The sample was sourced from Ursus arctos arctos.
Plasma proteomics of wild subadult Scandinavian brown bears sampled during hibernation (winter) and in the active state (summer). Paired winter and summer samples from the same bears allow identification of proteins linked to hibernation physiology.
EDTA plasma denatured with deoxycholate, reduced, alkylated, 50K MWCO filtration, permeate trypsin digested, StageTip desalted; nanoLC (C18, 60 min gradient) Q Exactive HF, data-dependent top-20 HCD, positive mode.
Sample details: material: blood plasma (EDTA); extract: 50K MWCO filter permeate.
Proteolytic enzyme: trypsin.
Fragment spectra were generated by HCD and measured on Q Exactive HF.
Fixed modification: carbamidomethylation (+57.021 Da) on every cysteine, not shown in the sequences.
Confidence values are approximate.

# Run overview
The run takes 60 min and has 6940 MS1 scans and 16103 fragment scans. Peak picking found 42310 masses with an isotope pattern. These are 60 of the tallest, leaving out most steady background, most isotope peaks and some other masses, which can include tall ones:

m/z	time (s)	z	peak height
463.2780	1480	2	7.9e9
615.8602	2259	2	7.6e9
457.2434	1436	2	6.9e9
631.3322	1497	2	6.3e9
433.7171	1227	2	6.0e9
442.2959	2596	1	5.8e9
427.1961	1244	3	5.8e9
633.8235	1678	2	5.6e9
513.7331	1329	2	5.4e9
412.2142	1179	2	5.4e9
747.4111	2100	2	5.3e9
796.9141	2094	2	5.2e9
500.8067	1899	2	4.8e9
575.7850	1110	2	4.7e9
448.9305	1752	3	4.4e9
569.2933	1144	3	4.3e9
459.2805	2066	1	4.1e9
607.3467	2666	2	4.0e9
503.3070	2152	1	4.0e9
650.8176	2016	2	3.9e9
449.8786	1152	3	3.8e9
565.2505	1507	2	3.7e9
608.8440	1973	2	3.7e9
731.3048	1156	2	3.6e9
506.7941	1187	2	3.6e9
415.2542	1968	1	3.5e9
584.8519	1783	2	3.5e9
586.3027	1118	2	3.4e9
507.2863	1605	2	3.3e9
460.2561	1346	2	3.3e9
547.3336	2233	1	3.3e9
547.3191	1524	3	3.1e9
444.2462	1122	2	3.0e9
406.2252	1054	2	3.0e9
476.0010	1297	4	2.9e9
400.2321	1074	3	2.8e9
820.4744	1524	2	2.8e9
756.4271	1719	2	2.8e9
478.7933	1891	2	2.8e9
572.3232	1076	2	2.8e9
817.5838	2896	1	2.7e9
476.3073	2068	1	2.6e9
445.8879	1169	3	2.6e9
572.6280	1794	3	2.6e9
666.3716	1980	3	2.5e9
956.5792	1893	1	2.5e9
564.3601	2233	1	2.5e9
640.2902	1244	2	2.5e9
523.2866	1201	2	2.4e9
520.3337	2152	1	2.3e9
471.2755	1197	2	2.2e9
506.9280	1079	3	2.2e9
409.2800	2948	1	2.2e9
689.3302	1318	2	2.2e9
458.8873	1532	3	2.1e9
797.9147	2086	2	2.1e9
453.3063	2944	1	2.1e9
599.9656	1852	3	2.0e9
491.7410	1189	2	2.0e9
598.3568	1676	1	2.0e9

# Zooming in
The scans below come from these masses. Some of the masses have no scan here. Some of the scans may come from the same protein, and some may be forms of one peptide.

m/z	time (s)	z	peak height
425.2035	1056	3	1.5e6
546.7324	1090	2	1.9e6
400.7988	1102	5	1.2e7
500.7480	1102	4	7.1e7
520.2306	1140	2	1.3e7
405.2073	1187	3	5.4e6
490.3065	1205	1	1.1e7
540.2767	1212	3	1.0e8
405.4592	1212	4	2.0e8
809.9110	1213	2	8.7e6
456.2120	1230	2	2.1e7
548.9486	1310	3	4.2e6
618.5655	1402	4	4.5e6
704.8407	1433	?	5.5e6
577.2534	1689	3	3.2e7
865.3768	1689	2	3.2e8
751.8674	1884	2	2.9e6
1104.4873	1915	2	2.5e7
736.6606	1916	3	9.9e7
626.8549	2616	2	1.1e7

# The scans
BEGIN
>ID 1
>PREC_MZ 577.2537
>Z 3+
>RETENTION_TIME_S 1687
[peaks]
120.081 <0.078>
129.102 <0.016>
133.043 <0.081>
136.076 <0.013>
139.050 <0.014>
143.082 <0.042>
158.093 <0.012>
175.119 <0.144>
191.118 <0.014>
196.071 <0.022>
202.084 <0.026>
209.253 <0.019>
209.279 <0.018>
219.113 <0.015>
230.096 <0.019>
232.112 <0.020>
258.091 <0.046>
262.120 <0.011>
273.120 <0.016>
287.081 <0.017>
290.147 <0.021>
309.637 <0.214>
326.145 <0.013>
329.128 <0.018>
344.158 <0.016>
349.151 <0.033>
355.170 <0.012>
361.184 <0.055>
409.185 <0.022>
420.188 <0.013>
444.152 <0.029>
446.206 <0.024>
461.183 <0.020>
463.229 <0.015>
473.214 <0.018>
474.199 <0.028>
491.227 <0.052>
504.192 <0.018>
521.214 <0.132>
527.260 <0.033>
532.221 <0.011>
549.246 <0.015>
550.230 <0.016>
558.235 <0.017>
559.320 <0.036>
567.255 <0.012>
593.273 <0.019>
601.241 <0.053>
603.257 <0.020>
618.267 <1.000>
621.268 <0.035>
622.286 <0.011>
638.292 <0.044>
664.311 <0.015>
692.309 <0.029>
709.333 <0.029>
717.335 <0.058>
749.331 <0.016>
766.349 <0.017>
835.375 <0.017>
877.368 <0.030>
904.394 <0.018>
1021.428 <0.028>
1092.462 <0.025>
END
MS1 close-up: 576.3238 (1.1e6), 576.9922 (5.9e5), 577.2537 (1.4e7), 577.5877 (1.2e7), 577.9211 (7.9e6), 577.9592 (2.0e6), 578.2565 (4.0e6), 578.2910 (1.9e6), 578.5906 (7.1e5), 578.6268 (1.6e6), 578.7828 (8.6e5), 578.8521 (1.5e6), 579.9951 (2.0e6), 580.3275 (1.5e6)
Possible sequences: {"AASNFFAGSCVPCADR": "99%"}
Protein: Serotransferrin (TF, A0A452RUE7, Ursus americanus)
Annotation: imm F 120.081; imm C(cam) 133.043; b2 143.082; y1-NH3 158.093; y1 175.119; internal-FA-CO 191.118; internal-SN 202.084; internal-FA 219.113; internal-PC-CO 230.096; internal-PC 258.091; internal-NF 262.120; y2-NH3 273.120; y2 290.147; y5^2+ 309.637; b4-H2O 326.145; internal-PCA 329.128; b4 344.158; internal-SNF 349.151; y3 361.184; internal-NFF 409.185; internal-ASNF 420.188; a5 463.229; b5-H2O 473.214; b5-NH3 474.199; b5 491.227; y4-NH3 504.192; y4 521.214; y5-NH3 601.241; y5 618.267; b6-NH3 621.268; b6 638.292; b7-NH3 692.309; b7 709.333; y6 717.335; b8-NH3 749.331; b8 766.349; b9-H2O 835.375; y7 877.368; y9 1021.428; y10 1092.462

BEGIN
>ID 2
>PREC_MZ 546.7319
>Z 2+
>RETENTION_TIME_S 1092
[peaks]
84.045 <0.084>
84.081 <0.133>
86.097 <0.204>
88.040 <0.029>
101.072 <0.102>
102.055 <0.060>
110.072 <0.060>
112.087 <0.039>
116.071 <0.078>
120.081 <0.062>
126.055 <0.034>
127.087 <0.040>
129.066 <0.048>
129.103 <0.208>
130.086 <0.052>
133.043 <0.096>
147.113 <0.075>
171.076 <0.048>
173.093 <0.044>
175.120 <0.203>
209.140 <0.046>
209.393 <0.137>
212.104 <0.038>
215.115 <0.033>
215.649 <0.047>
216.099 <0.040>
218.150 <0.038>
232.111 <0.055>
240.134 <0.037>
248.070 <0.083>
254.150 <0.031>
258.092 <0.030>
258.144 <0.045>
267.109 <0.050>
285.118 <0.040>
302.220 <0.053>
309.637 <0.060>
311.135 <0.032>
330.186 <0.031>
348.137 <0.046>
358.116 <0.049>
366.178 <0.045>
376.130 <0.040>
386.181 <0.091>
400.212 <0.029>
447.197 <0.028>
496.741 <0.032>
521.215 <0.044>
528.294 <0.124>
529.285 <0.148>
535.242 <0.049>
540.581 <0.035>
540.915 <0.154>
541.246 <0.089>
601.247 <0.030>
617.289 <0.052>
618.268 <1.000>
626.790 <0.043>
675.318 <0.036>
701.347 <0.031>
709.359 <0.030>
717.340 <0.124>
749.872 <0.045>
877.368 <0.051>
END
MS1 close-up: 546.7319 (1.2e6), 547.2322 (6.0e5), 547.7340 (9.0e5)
Compared with scan 1, this peptide measures about 637.29 Da lighter. Recurring here: scan 1's y1, y4, y5, y5^2+, y6 and y7.
Possible sequences: {"AGSCVPCADR": "99%"}
Protein: Serotransferrin (TF, A0A452RUE7, Ursus americanus)
Annotation: imm D 88.040; a2 101.072; imm R-NH3 112.087; b2 129.066; imm C(cam) 133.043; y1 175.120; b3 216.099; y5^2+ 309.637; a4 348.137; b4-H2O 358.116; b4 376.130; y4 521.215; y5-NH3 601.247; y5 618.268; y6 717.340; y7 877.368

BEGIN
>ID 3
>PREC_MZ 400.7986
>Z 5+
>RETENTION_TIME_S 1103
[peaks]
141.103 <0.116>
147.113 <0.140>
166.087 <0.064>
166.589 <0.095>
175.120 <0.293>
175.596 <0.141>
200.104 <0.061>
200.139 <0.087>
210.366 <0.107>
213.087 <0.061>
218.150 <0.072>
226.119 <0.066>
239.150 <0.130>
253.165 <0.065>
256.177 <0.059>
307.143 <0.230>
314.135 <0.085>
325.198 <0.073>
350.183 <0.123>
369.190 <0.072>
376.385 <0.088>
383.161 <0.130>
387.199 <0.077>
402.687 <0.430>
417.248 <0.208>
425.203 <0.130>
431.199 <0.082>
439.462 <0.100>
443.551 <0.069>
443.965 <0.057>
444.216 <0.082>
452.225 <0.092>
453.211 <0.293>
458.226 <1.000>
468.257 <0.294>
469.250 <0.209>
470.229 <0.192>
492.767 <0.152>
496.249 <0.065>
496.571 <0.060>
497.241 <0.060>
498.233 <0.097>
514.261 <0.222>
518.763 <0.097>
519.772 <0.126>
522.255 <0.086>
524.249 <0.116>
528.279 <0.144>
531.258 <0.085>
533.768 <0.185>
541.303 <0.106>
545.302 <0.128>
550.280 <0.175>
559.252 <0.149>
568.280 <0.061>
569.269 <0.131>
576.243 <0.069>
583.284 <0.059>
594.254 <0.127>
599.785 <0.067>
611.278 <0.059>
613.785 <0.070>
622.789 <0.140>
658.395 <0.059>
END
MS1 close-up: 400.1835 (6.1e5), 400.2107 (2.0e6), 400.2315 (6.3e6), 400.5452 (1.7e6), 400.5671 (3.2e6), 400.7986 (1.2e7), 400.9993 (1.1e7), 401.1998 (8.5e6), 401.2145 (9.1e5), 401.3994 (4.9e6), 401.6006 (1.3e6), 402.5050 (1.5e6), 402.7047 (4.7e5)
Possible sequences: {"NLREDVRPDTPRDECK": "99%"}
Protein: Serotransferrin (TF, A0A452RUE7, Ursus americanus)
Annotation: y1 147.113; a2 200.139; y2 307.143; internal-PDT 314.135; internal-RPD 369.190; y6^2+ 402.687; y10^3+ 425.203; y7^2+ 453.211; y11^3+ 458.226; internal-DVRP 468.257; b4-NH3 496.249; y12^3+ 496.571; internal-PRDE 498.233; internal-LRED 514.261; y9^2+ 559.252; b5-NH3 611.278

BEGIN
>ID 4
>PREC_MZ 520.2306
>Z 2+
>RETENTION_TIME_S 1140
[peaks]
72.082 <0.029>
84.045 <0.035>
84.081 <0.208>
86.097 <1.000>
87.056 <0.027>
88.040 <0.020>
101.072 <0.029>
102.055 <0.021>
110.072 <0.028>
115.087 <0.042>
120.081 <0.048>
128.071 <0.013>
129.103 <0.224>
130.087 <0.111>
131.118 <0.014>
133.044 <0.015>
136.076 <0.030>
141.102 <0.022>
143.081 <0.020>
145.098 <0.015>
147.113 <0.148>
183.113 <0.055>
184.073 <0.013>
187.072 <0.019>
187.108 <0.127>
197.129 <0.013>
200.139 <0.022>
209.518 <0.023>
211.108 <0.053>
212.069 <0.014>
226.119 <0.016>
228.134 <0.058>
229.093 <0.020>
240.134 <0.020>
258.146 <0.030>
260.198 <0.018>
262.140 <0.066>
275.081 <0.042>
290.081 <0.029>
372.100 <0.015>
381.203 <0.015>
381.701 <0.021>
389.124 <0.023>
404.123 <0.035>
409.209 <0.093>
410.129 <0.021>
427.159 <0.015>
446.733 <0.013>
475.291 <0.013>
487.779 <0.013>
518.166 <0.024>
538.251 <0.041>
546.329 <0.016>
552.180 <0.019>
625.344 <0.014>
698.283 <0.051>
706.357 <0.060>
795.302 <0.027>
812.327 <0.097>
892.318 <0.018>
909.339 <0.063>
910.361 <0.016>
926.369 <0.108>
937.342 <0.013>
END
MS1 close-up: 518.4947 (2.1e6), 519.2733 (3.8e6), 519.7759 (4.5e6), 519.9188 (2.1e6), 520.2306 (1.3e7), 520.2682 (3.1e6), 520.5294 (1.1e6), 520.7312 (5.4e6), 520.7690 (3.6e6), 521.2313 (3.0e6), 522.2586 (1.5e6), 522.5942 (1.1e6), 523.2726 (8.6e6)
Possible sequences: {"INNCEFDK": "99%"}
Protein: Serotransferrin (TF, A0A452RUE7, Ursus americanus)
Annotation: imm E-H2O 84.045; imm K-NH3 84.081; imm L/I 86.097; imm N 87.056; imm D 88.040; imm E 102.055; imm F 120.081; y1-H2O 129.103; y1-NH3 130.087; imm C(cam) 133.044; y1 147.113; a2 200.139; b2-NH3 211.108; b2 228.134; internal-NN 229.093; y2 262.140; internal-NC 275.081; internal-CE 290.081; internal-NNC 389.124; internal-NCE 404.123; y3 409.209; internal-NNCE 518.166; y4 538.251; internal-CEFD 552.180; y5 698.283; y6-NH3 795.302; y6 812.327; y7-NH3 909.339; y7 926.369

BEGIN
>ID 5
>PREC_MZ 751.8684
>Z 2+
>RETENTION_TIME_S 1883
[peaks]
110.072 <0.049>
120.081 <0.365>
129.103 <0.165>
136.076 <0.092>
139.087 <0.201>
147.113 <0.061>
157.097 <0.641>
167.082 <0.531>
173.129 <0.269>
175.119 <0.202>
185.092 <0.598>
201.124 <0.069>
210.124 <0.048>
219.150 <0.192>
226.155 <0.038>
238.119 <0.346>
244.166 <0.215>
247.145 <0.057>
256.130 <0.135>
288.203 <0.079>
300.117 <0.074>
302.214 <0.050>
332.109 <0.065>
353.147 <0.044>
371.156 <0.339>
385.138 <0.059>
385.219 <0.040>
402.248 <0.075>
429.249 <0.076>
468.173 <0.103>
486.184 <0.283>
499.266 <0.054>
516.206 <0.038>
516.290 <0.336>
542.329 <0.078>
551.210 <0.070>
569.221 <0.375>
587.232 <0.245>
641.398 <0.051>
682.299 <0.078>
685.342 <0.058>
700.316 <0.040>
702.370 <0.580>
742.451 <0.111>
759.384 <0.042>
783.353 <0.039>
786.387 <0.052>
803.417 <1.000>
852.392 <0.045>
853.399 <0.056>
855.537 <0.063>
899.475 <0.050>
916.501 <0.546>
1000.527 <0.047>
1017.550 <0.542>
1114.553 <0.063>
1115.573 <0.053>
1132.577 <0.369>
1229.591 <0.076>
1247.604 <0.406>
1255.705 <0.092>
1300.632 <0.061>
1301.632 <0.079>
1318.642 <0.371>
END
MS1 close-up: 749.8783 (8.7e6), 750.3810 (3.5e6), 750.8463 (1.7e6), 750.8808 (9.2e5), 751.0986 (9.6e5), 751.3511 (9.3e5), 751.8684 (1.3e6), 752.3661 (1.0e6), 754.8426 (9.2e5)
Possible sequences: {"[Delta:H(2)C(2)]-ASADDTLTWNNLR": "80%"}
Protein: Serotransferrin (TF, A0A452RUE7, Ursus americanus), if the peptide is right
Annotation: a2 157.097; b2-H2O 167.082; y1 175.119; b2 185.092; b3-H2O 238.119; b3 256.130; y2 288.203; internal-DDT 332.109; b4-H2O 353.147; b4 371.156; y3-NH3 385.219; y3 402.248; b5-H2O 468.173; b5 486.184; y4-NH3 499.266; y4 516.290; b6-H2O 569.221; b6 587.232; b7-H2O 682.299; y5-NH3 685.342; b7 700.316; y5 702.370; b8-H2O 783.353; y6-NH3 786.387; y6 803.417; y7-NH3 899.475; y7 916.501; y8-NH3 1000.527; y8 1017.550; y9 1132.577; y10-H2O 1229.591; y10 1247.604; y11-H2O 1300.632; y11-H2O iso1 1301.632; y11 1318.642

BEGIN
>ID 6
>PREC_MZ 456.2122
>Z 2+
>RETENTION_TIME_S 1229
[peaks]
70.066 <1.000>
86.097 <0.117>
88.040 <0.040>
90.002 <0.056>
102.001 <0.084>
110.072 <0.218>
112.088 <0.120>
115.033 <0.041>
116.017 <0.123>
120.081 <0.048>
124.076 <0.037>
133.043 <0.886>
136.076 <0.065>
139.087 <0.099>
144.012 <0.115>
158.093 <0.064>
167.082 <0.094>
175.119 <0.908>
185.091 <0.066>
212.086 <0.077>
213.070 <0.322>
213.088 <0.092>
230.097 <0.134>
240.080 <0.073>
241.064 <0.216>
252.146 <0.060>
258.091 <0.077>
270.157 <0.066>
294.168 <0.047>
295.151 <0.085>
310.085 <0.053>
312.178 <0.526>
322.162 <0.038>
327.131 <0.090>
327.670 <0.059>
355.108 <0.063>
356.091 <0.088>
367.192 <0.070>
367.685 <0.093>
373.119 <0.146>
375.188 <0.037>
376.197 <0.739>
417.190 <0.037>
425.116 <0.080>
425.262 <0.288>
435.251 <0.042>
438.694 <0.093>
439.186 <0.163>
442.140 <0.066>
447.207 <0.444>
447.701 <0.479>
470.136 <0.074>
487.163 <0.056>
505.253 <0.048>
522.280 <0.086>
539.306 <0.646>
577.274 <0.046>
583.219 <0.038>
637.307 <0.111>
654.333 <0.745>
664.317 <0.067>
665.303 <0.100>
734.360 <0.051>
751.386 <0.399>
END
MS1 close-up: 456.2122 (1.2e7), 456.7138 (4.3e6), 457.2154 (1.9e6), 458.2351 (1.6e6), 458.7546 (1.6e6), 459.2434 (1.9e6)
Possible sequences: {"CPDNLHR": "99%"}
Protein: Serotransferrin (TF, A0A452RUE7, Ursus americanus)
Annotation: imm P 70.066; imm L/I 86.097; imm D 88.040; imm H 110.072; imm R-NH3 112.088; a1 133.043; y1-NH3 158.093; y1 175.119; internal-PD-CO 185.091; internal-PD 213.088; a2 230.097; b2-H2O 240.080; b2 258.091; y4^2+ 270.157; y2-H2O 294.168; y2-NH3 295.151; y2 312.178; internal-PDN 327.131; y5^2+ 327.670; b3-H2O 355.108; y6-H2O^2+ 367.192; y6-NH3^2+ 367.685; b3 373.119; y6^2+ 376.197; y3 425.262; precursor-H2O^2+ 447.207; precursor-NH3^2+ 447.701; b4-NH3 470.136; b4 487.163; y4-NH3 522.280; y4 539.306; internal-PDNLH 577.274; b5-NH3 583.219; y5-NH3 637.307; y5 654.333; y6-NH3 734.360; y6 751.386

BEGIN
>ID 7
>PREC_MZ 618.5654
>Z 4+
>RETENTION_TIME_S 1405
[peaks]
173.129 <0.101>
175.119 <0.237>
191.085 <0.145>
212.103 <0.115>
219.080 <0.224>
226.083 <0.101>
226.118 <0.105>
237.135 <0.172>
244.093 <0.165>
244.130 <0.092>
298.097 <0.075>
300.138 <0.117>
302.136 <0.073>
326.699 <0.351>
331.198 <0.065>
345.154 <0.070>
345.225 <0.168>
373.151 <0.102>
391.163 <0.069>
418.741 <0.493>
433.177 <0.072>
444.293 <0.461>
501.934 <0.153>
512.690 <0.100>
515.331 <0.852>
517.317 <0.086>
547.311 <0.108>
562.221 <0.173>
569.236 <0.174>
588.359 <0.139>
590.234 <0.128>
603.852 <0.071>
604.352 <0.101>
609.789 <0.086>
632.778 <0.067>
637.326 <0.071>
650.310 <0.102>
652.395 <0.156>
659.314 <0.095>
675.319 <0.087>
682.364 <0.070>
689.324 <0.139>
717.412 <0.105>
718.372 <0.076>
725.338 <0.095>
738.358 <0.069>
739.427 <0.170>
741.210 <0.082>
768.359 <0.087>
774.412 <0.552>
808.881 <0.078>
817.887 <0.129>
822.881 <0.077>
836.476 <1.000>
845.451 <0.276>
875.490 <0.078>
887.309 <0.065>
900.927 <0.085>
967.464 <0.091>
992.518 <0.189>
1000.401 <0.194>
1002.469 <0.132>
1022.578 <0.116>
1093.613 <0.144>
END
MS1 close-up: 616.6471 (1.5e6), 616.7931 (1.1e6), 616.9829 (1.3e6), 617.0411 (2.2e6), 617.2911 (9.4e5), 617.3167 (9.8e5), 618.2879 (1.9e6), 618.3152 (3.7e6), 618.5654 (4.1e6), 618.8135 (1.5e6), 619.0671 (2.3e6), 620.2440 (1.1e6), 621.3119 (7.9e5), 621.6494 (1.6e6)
Possible sequences: {"MSVDKYKDCHLASVPSHAVVAR as its M+1 isotope": "99%"}
Protein: Serotransferrin (TF, A0A452RUE7, Ursus americanus)
Annotation: y1 175.119; a2 191.085; b2 219.080; internal-DK 244.130; internal-CH 298.097; b3-H2O 300.138; internal-SVD 302.136; y6^2+ 326.699; y3 345.225; y8^2+ 418.741; b4 433.177; y4 444.293; y14^3+ 501.934; y5 515.331; y11^2+ 547.311; y12^2+ 603.852; y12^2+ iso1 604.352; b10^2+ 632.778; y17^3+ 637.326; y6 652.395; b11^2+ 689.324; y19^3+ 718.372; y7 739.427; b13^2+ 768.359; b14-H2O^2+ 808.881; b14^2+ 817.887; y8 836.476; b16-H2O^2+ 900.927; b8 967.464; y10 1022.578; y11 1093.613

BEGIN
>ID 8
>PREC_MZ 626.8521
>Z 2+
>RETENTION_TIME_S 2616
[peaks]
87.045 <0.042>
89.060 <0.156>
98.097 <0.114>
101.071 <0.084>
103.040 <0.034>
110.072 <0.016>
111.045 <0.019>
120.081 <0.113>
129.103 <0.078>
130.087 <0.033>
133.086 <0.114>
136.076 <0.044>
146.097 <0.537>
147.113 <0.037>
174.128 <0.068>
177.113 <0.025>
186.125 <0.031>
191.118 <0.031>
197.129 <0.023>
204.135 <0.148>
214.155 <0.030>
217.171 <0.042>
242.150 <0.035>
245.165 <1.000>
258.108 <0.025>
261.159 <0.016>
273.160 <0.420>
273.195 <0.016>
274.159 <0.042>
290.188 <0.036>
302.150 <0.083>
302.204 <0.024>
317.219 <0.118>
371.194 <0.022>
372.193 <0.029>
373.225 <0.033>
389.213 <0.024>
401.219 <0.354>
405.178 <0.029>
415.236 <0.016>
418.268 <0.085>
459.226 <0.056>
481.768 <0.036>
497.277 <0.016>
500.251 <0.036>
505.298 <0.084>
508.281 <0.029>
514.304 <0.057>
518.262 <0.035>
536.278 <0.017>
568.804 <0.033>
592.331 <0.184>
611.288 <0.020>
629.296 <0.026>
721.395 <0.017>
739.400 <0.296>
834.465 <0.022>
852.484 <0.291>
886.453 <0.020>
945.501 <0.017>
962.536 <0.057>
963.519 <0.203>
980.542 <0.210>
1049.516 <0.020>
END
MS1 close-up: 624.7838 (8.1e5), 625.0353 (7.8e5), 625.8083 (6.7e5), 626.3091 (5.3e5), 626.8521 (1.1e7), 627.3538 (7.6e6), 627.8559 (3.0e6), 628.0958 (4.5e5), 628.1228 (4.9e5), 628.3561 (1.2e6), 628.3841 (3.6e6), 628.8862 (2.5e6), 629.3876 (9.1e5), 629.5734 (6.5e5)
Possible sequences: {"[Delta:H(2)C(2)]-VFQLFSSTLGK": "75%"}
Protein: Serotransferrin (TF, A0A452RUE7, Ursus americanus), if the peptide is right
Annotation: a1 98.097; imm Q 101.071; imm F 120.081; y1-H2O 129.103; y1-NH3 130.087; y1 147.113; y2-H2O 186.125; y2 204.135; internal-QL-CO 214.155; internal-QL 242.150; a2 245.165; internal-LF 261.159; b2 273.160; y3 317.219; a3 373.225; b3 401.219; y4 418.268; y9-H2O^2+ 481.768; b4-NH3 497.277; y5 505.298; b4 514.304; y6 592.331; y7-H2O 721.395; y7 739.400; y8 852.484; y9-H2O 962.536; y9-NH3 963.519; y9 980.542

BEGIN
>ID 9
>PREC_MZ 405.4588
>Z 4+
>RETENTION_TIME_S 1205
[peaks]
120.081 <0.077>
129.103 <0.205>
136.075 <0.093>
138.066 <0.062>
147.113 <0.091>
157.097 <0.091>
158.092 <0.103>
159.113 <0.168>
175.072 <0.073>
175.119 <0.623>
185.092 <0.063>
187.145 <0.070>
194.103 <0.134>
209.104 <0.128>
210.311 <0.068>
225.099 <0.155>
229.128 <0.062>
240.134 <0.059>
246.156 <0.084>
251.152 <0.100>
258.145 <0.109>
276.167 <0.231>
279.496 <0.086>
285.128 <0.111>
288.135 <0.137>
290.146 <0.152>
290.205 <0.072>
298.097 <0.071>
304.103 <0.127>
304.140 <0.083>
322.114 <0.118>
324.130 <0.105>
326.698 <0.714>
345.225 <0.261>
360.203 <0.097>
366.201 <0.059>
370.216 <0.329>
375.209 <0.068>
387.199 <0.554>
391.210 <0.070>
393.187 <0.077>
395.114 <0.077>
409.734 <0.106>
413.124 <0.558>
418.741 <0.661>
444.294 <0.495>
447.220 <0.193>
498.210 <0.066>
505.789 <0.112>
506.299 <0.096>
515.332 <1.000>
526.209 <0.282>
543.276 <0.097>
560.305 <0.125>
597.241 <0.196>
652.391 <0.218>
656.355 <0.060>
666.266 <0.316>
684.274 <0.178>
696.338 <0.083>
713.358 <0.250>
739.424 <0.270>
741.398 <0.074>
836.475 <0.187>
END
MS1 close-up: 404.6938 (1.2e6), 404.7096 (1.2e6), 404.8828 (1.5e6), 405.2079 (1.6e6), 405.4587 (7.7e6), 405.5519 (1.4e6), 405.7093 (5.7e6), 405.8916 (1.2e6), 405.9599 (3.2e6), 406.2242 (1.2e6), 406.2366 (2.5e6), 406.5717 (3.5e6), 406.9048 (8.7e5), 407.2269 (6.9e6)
Possible sequences: {"DCHLASVPSHAVVAR": "99%"}
Protein: Serotransferrin (TF, A0A452RUE7, Ursus americanus)
Annotation: internal-PS-CO 157.097; y1-NH3 158.092; y1 175.119; internal-PS 185.092; internal-HA 209.104; internal-SH 225.099; y2-NH3 229.128; internal-ASV-H2O 240.134; y2 246.156; internal-HL 251.152; internal-ASV 258.145; y8^3+ 279.496; internal-CH 298.097; y6^2+ 326.698; y3 345.225; y7^2+ 370.216; internal-PSHA 393.187; b3-H2O 395.114; y8-H2O^2+ 409.734; b3 413.124; y8^2+ 418.741; y4 444.294; a4 498.210; y5 515.332; b4 526.209; b5 597.241; y6 652.391; b6-H2O 666.266; b6 684.274; y7 739.424; y8 836.475

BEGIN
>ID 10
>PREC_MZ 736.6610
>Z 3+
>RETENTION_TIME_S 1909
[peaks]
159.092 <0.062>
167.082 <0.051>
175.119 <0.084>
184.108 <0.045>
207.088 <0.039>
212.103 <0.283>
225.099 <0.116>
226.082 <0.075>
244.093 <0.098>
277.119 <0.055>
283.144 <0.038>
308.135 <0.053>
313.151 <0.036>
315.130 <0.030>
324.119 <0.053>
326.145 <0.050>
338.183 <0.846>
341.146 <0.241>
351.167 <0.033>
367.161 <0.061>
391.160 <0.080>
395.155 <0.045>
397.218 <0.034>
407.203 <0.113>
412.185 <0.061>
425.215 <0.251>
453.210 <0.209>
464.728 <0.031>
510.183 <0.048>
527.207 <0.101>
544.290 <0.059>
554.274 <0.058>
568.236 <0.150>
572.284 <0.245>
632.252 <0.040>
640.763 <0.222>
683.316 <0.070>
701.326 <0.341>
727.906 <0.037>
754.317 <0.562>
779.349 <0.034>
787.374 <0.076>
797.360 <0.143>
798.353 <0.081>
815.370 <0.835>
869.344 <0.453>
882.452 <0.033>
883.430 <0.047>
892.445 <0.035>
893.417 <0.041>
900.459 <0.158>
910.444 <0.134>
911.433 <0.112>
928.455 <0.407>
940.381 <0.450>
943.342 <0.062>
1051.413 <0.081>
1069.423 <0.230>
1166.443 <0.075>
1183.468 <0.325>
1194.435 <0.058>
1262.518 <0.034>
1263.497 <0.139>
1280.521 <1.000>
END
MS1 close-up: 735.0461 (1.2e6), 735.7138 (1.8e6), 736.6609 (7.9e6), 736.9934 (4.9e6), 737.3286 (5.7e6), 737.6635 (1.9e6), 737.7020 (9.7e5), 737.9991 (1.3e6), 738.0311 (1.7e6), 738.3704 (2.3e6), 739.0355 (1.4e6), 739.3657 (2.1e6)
Possible sequences: {"HSTVFENLPNEADWDDYR": "99%"}
Protein: Serotransferrin (TF, A0A452RUE7, Ursus americanus)
Annotation: imm W 159.092; y1 175.119; internal-PN-CO 184.108; b2-H2O 207.088; internal-PN 212.103; b2 225.099; internal-EN-H2O 226.082; internal-EN 244.093; internal-FE 277.119; b3-H2O 308.135; internal-NEA 315.130; b3 326.145; y2 338.183; internal-PNE 341.146; b6^2+ 351.167; internal-FEN 391.160; a4 397.218; b4-H2O 407.203; internal-PNEA 412.185; b4 425.215; y3 453.210; b8^2+ 464.728; internal-PNEAD 527.207; a5 544.290; b5-H2O 554.274; y4 568.236; b5 572.284; y10-NH3^2+ 632.252; y10^2+ 640.763; b6-H2O 683.316; b6 701.326; y5 754.317; a7 787.374; b7-H2O 797.360; b7 815.370; y6 869.344; a8 900.459; b8-H2O 910.444; b8-NH3 911.433; b8 928.455; y7 940.381; y8-H2O 1051.413; y8 1069.423; y9-NH3 1166.443; y9 1183.468; y10-H2O 1262.518; y10-NH3 1263.497; y10 1280.521

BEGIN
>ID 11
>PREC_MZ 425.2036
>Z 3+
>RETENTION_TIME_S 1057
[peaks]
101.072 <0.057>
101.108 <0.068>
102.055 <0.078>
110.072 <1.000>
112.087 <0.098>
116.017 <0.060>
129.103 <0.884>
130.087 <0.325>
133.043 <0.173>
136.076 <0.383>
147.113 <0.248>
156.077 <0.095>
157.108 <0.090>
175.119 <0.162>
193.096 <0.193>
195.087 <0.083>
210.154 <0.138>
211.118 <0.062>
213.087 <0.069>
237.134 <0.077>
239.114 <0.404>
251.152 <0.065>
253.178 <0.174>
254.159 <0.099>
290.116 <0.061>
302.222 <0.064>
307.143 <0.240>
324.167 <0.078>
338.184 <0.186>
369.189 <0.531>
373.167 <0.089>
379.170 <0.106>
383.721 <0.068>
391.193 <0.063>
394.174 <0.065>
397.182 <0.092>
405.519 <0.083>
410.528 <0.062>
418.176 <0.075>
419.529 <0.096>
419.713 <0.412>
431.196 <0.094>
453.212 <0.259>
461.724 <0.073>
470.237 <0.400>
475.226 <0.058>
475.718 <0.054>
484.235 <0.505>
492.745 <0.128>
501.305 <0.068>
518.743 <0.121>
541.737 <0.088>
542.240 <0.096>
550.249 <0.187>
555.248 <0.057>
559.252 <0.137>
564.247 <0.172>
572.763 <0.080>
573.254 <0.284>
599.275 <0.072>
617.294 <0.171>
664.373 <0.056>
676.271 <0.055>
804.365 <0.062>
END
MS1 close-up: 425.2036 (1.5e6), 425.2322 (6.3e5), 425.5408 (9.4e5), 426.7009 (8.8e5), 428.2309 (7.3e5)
Relative to scan 3, the neutral mass is about 726.37 Da lighter. Shared peaks include scan 3's y1, y2, y7^2+ and y9^2+.
Possible sequences: {"RPDTPRDECK": "99%"}
Protein: Serotransferrin (TF, A0A452RUE7, Ursus americanus)
Annotation: imm K 101.108; imm E 102.055; imm R-NH3 112.087; y1-H2O 129.103; y1-NH3 130.087; imm C(cam) 133.043; y1 147.113; b2-NH3 237.134; b2 254.159; y2-NH3 290.116; y2 307.143; b3 369.189; y9^3+ 373.167; y6-NH3^2+ 394.174; y3-H2O 418.176; precursor-NH3^3+ 419.529; b7^2+ 419.713; y7^2+ 453.212; b4 470.237; b8-H2O^2+ 475.226; b8-NH3^2+ 475.718; b8^2+ 484.235; y9-H2O^2+ 550.249; b9-H2O^2+ 555.248; y9^2+ 559.252; b9^2+ 564.247; y6 804.365

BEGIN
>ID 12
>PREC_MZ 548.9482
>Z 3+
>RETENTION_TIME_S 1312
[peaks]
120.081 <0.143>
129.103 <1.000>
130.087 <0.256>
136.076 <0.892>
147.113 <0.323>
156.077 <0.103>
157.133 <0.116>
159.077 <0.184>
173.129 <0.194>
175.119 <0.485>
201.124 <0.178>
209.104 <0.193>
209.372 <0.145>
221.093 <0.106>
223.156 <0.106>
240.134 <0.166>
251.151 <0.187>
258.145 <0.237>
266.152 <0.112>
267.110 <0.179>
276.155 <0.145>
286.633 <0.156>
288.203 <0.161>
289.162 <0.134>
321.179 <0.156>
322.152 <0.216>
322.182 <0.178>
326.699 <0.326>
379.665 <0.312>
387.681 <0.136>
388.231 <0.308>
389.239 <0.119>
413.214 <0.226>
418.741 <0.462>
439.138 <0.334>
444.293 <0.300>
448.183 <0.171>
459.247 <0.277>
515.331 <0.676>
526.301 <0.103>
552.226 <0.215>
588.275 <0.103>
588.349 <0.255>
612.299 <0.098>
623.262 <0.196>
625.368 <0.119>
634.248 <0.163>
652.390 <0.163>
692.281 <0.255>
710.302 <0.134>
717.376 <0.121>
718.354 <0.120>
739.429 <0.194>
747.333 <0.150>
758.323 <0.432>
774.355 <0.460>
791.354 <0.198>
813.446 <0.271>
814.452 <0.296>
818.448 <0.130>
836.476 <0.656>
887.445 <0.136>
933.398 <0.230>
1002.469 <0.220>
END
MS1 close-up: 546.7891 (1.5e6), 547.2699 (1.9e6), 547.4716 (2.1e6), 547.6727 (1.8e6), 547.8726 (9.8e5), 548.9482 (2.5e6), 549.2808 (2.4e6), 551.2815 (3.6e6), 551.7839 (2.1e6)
Relative to scan 9, the neutral mass is about 26.02 Da heavier. The peaks in common include scan 9's y1, y4, y5, y6, y6^2+, y7, y8 and y8^2+. Shifted by that mass: scan 9's b3 to 439.138, b4 to 552.226, b5 to 623.262.
Possible sequences: {"[Delta:H(2)C(2)]-DCHLASVPSHAVVAR": "80%"}
Protein: Serotransferrin (TF, A0A452RUE7, Ursus americanus), if the peptide is right
Annotation: y1 175.119; internal-ASV-H2O 240.134; internal-ASV 258.145; internal-PSH 322.152; y6^2+ 326.699; y8^2+ 418.741; b3 439.138; y4 444.293; y5 515.331; b4 552.226; b5 623.262; y6 652.390; b6-H2O 692.281; y7 739.429; b7-H2O 791.354; y8 836.476

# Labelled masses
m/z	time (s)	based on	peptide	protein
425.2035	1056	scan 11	RPDTPRDECK	Serotransferrin (A0A452RUE7)
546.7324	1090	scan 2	AGSCVPCADR	Serotransferrin (A0A452RUE7)
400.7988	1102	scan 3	NLREDVRPDTPRDECK	Serotransferrin (A0A452RUE7)
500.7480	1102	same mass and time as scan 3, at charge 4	NLREDVRPDTPRDECK	Serotransferrin (A0A452RUE7)
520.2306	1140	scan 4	INNCEFDK	Serotransferrin (A0A452RUE7)
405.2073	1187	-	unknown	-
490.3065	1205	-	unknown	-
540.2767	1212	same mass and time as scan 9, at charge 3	DCHLASVPSHAVVAR	Serotransferrin (A0A452RUE7)
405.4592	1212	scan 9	DCHLASVPSHAVVAR	Serotransferrin (A0A452RUE7)
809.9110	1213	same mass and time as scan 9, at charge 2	DCHLASVPSHAVVAR	Serotransferrin (A0A452RUE7)
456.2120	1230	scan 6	CPDNLHR	Serotransferrin (A0A452RUE7)
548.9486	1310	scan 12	[Delta:H(2)C(2)]-DCHLASVPSHAVVAR (uncertain)	Serotransferrin (A0A452RUE7), if the peptide is right
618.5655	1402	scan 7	MSVDKYKDCHLASVPSHAVVAR as its M+1 isotope	Serotransferrin (A0A452RUE7)
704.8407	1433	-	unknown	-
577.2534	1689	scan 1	AASNFFAGSCVPCADR	Serotransferrin (A0A452RUE7)
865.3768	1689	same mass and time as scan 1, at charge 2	AASNFFAGSCVPCADR	Serotransferrin (A0A452RUE7)
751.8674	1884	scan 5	[Delta:H(2)C(2)]-ASADDTLTWNNLR (uncertain)	Serotransferrin (A0A452RUE7), if the peptide is right
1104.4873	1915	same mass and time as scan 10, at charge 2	HSTVFENLPNEADWDDYR	Serotransferrin (A0A452RUE7)
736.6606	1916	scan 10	HSTVFENLPNEADWDDYR	Serotransferrin (A0A452RUE7)
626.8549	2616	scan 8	[Delta:H(2)C(2)]-VFQLFSSTLGK (uncertain)	Serotransferrin (A0A452RUE7), if the peptide is right

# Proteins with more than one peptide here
- Scans 1, 2, 3, 4, 6, 7, 9, 10 and 11: 9 peptides of Serotransferrin (TF, A0A452RUE7, Ursus americanus). These scans cover residues 168-183, 231-248, 251-279, 350-365 and 498-505 of its 709 residues. Scans 5, 8 and 12 may belong here too.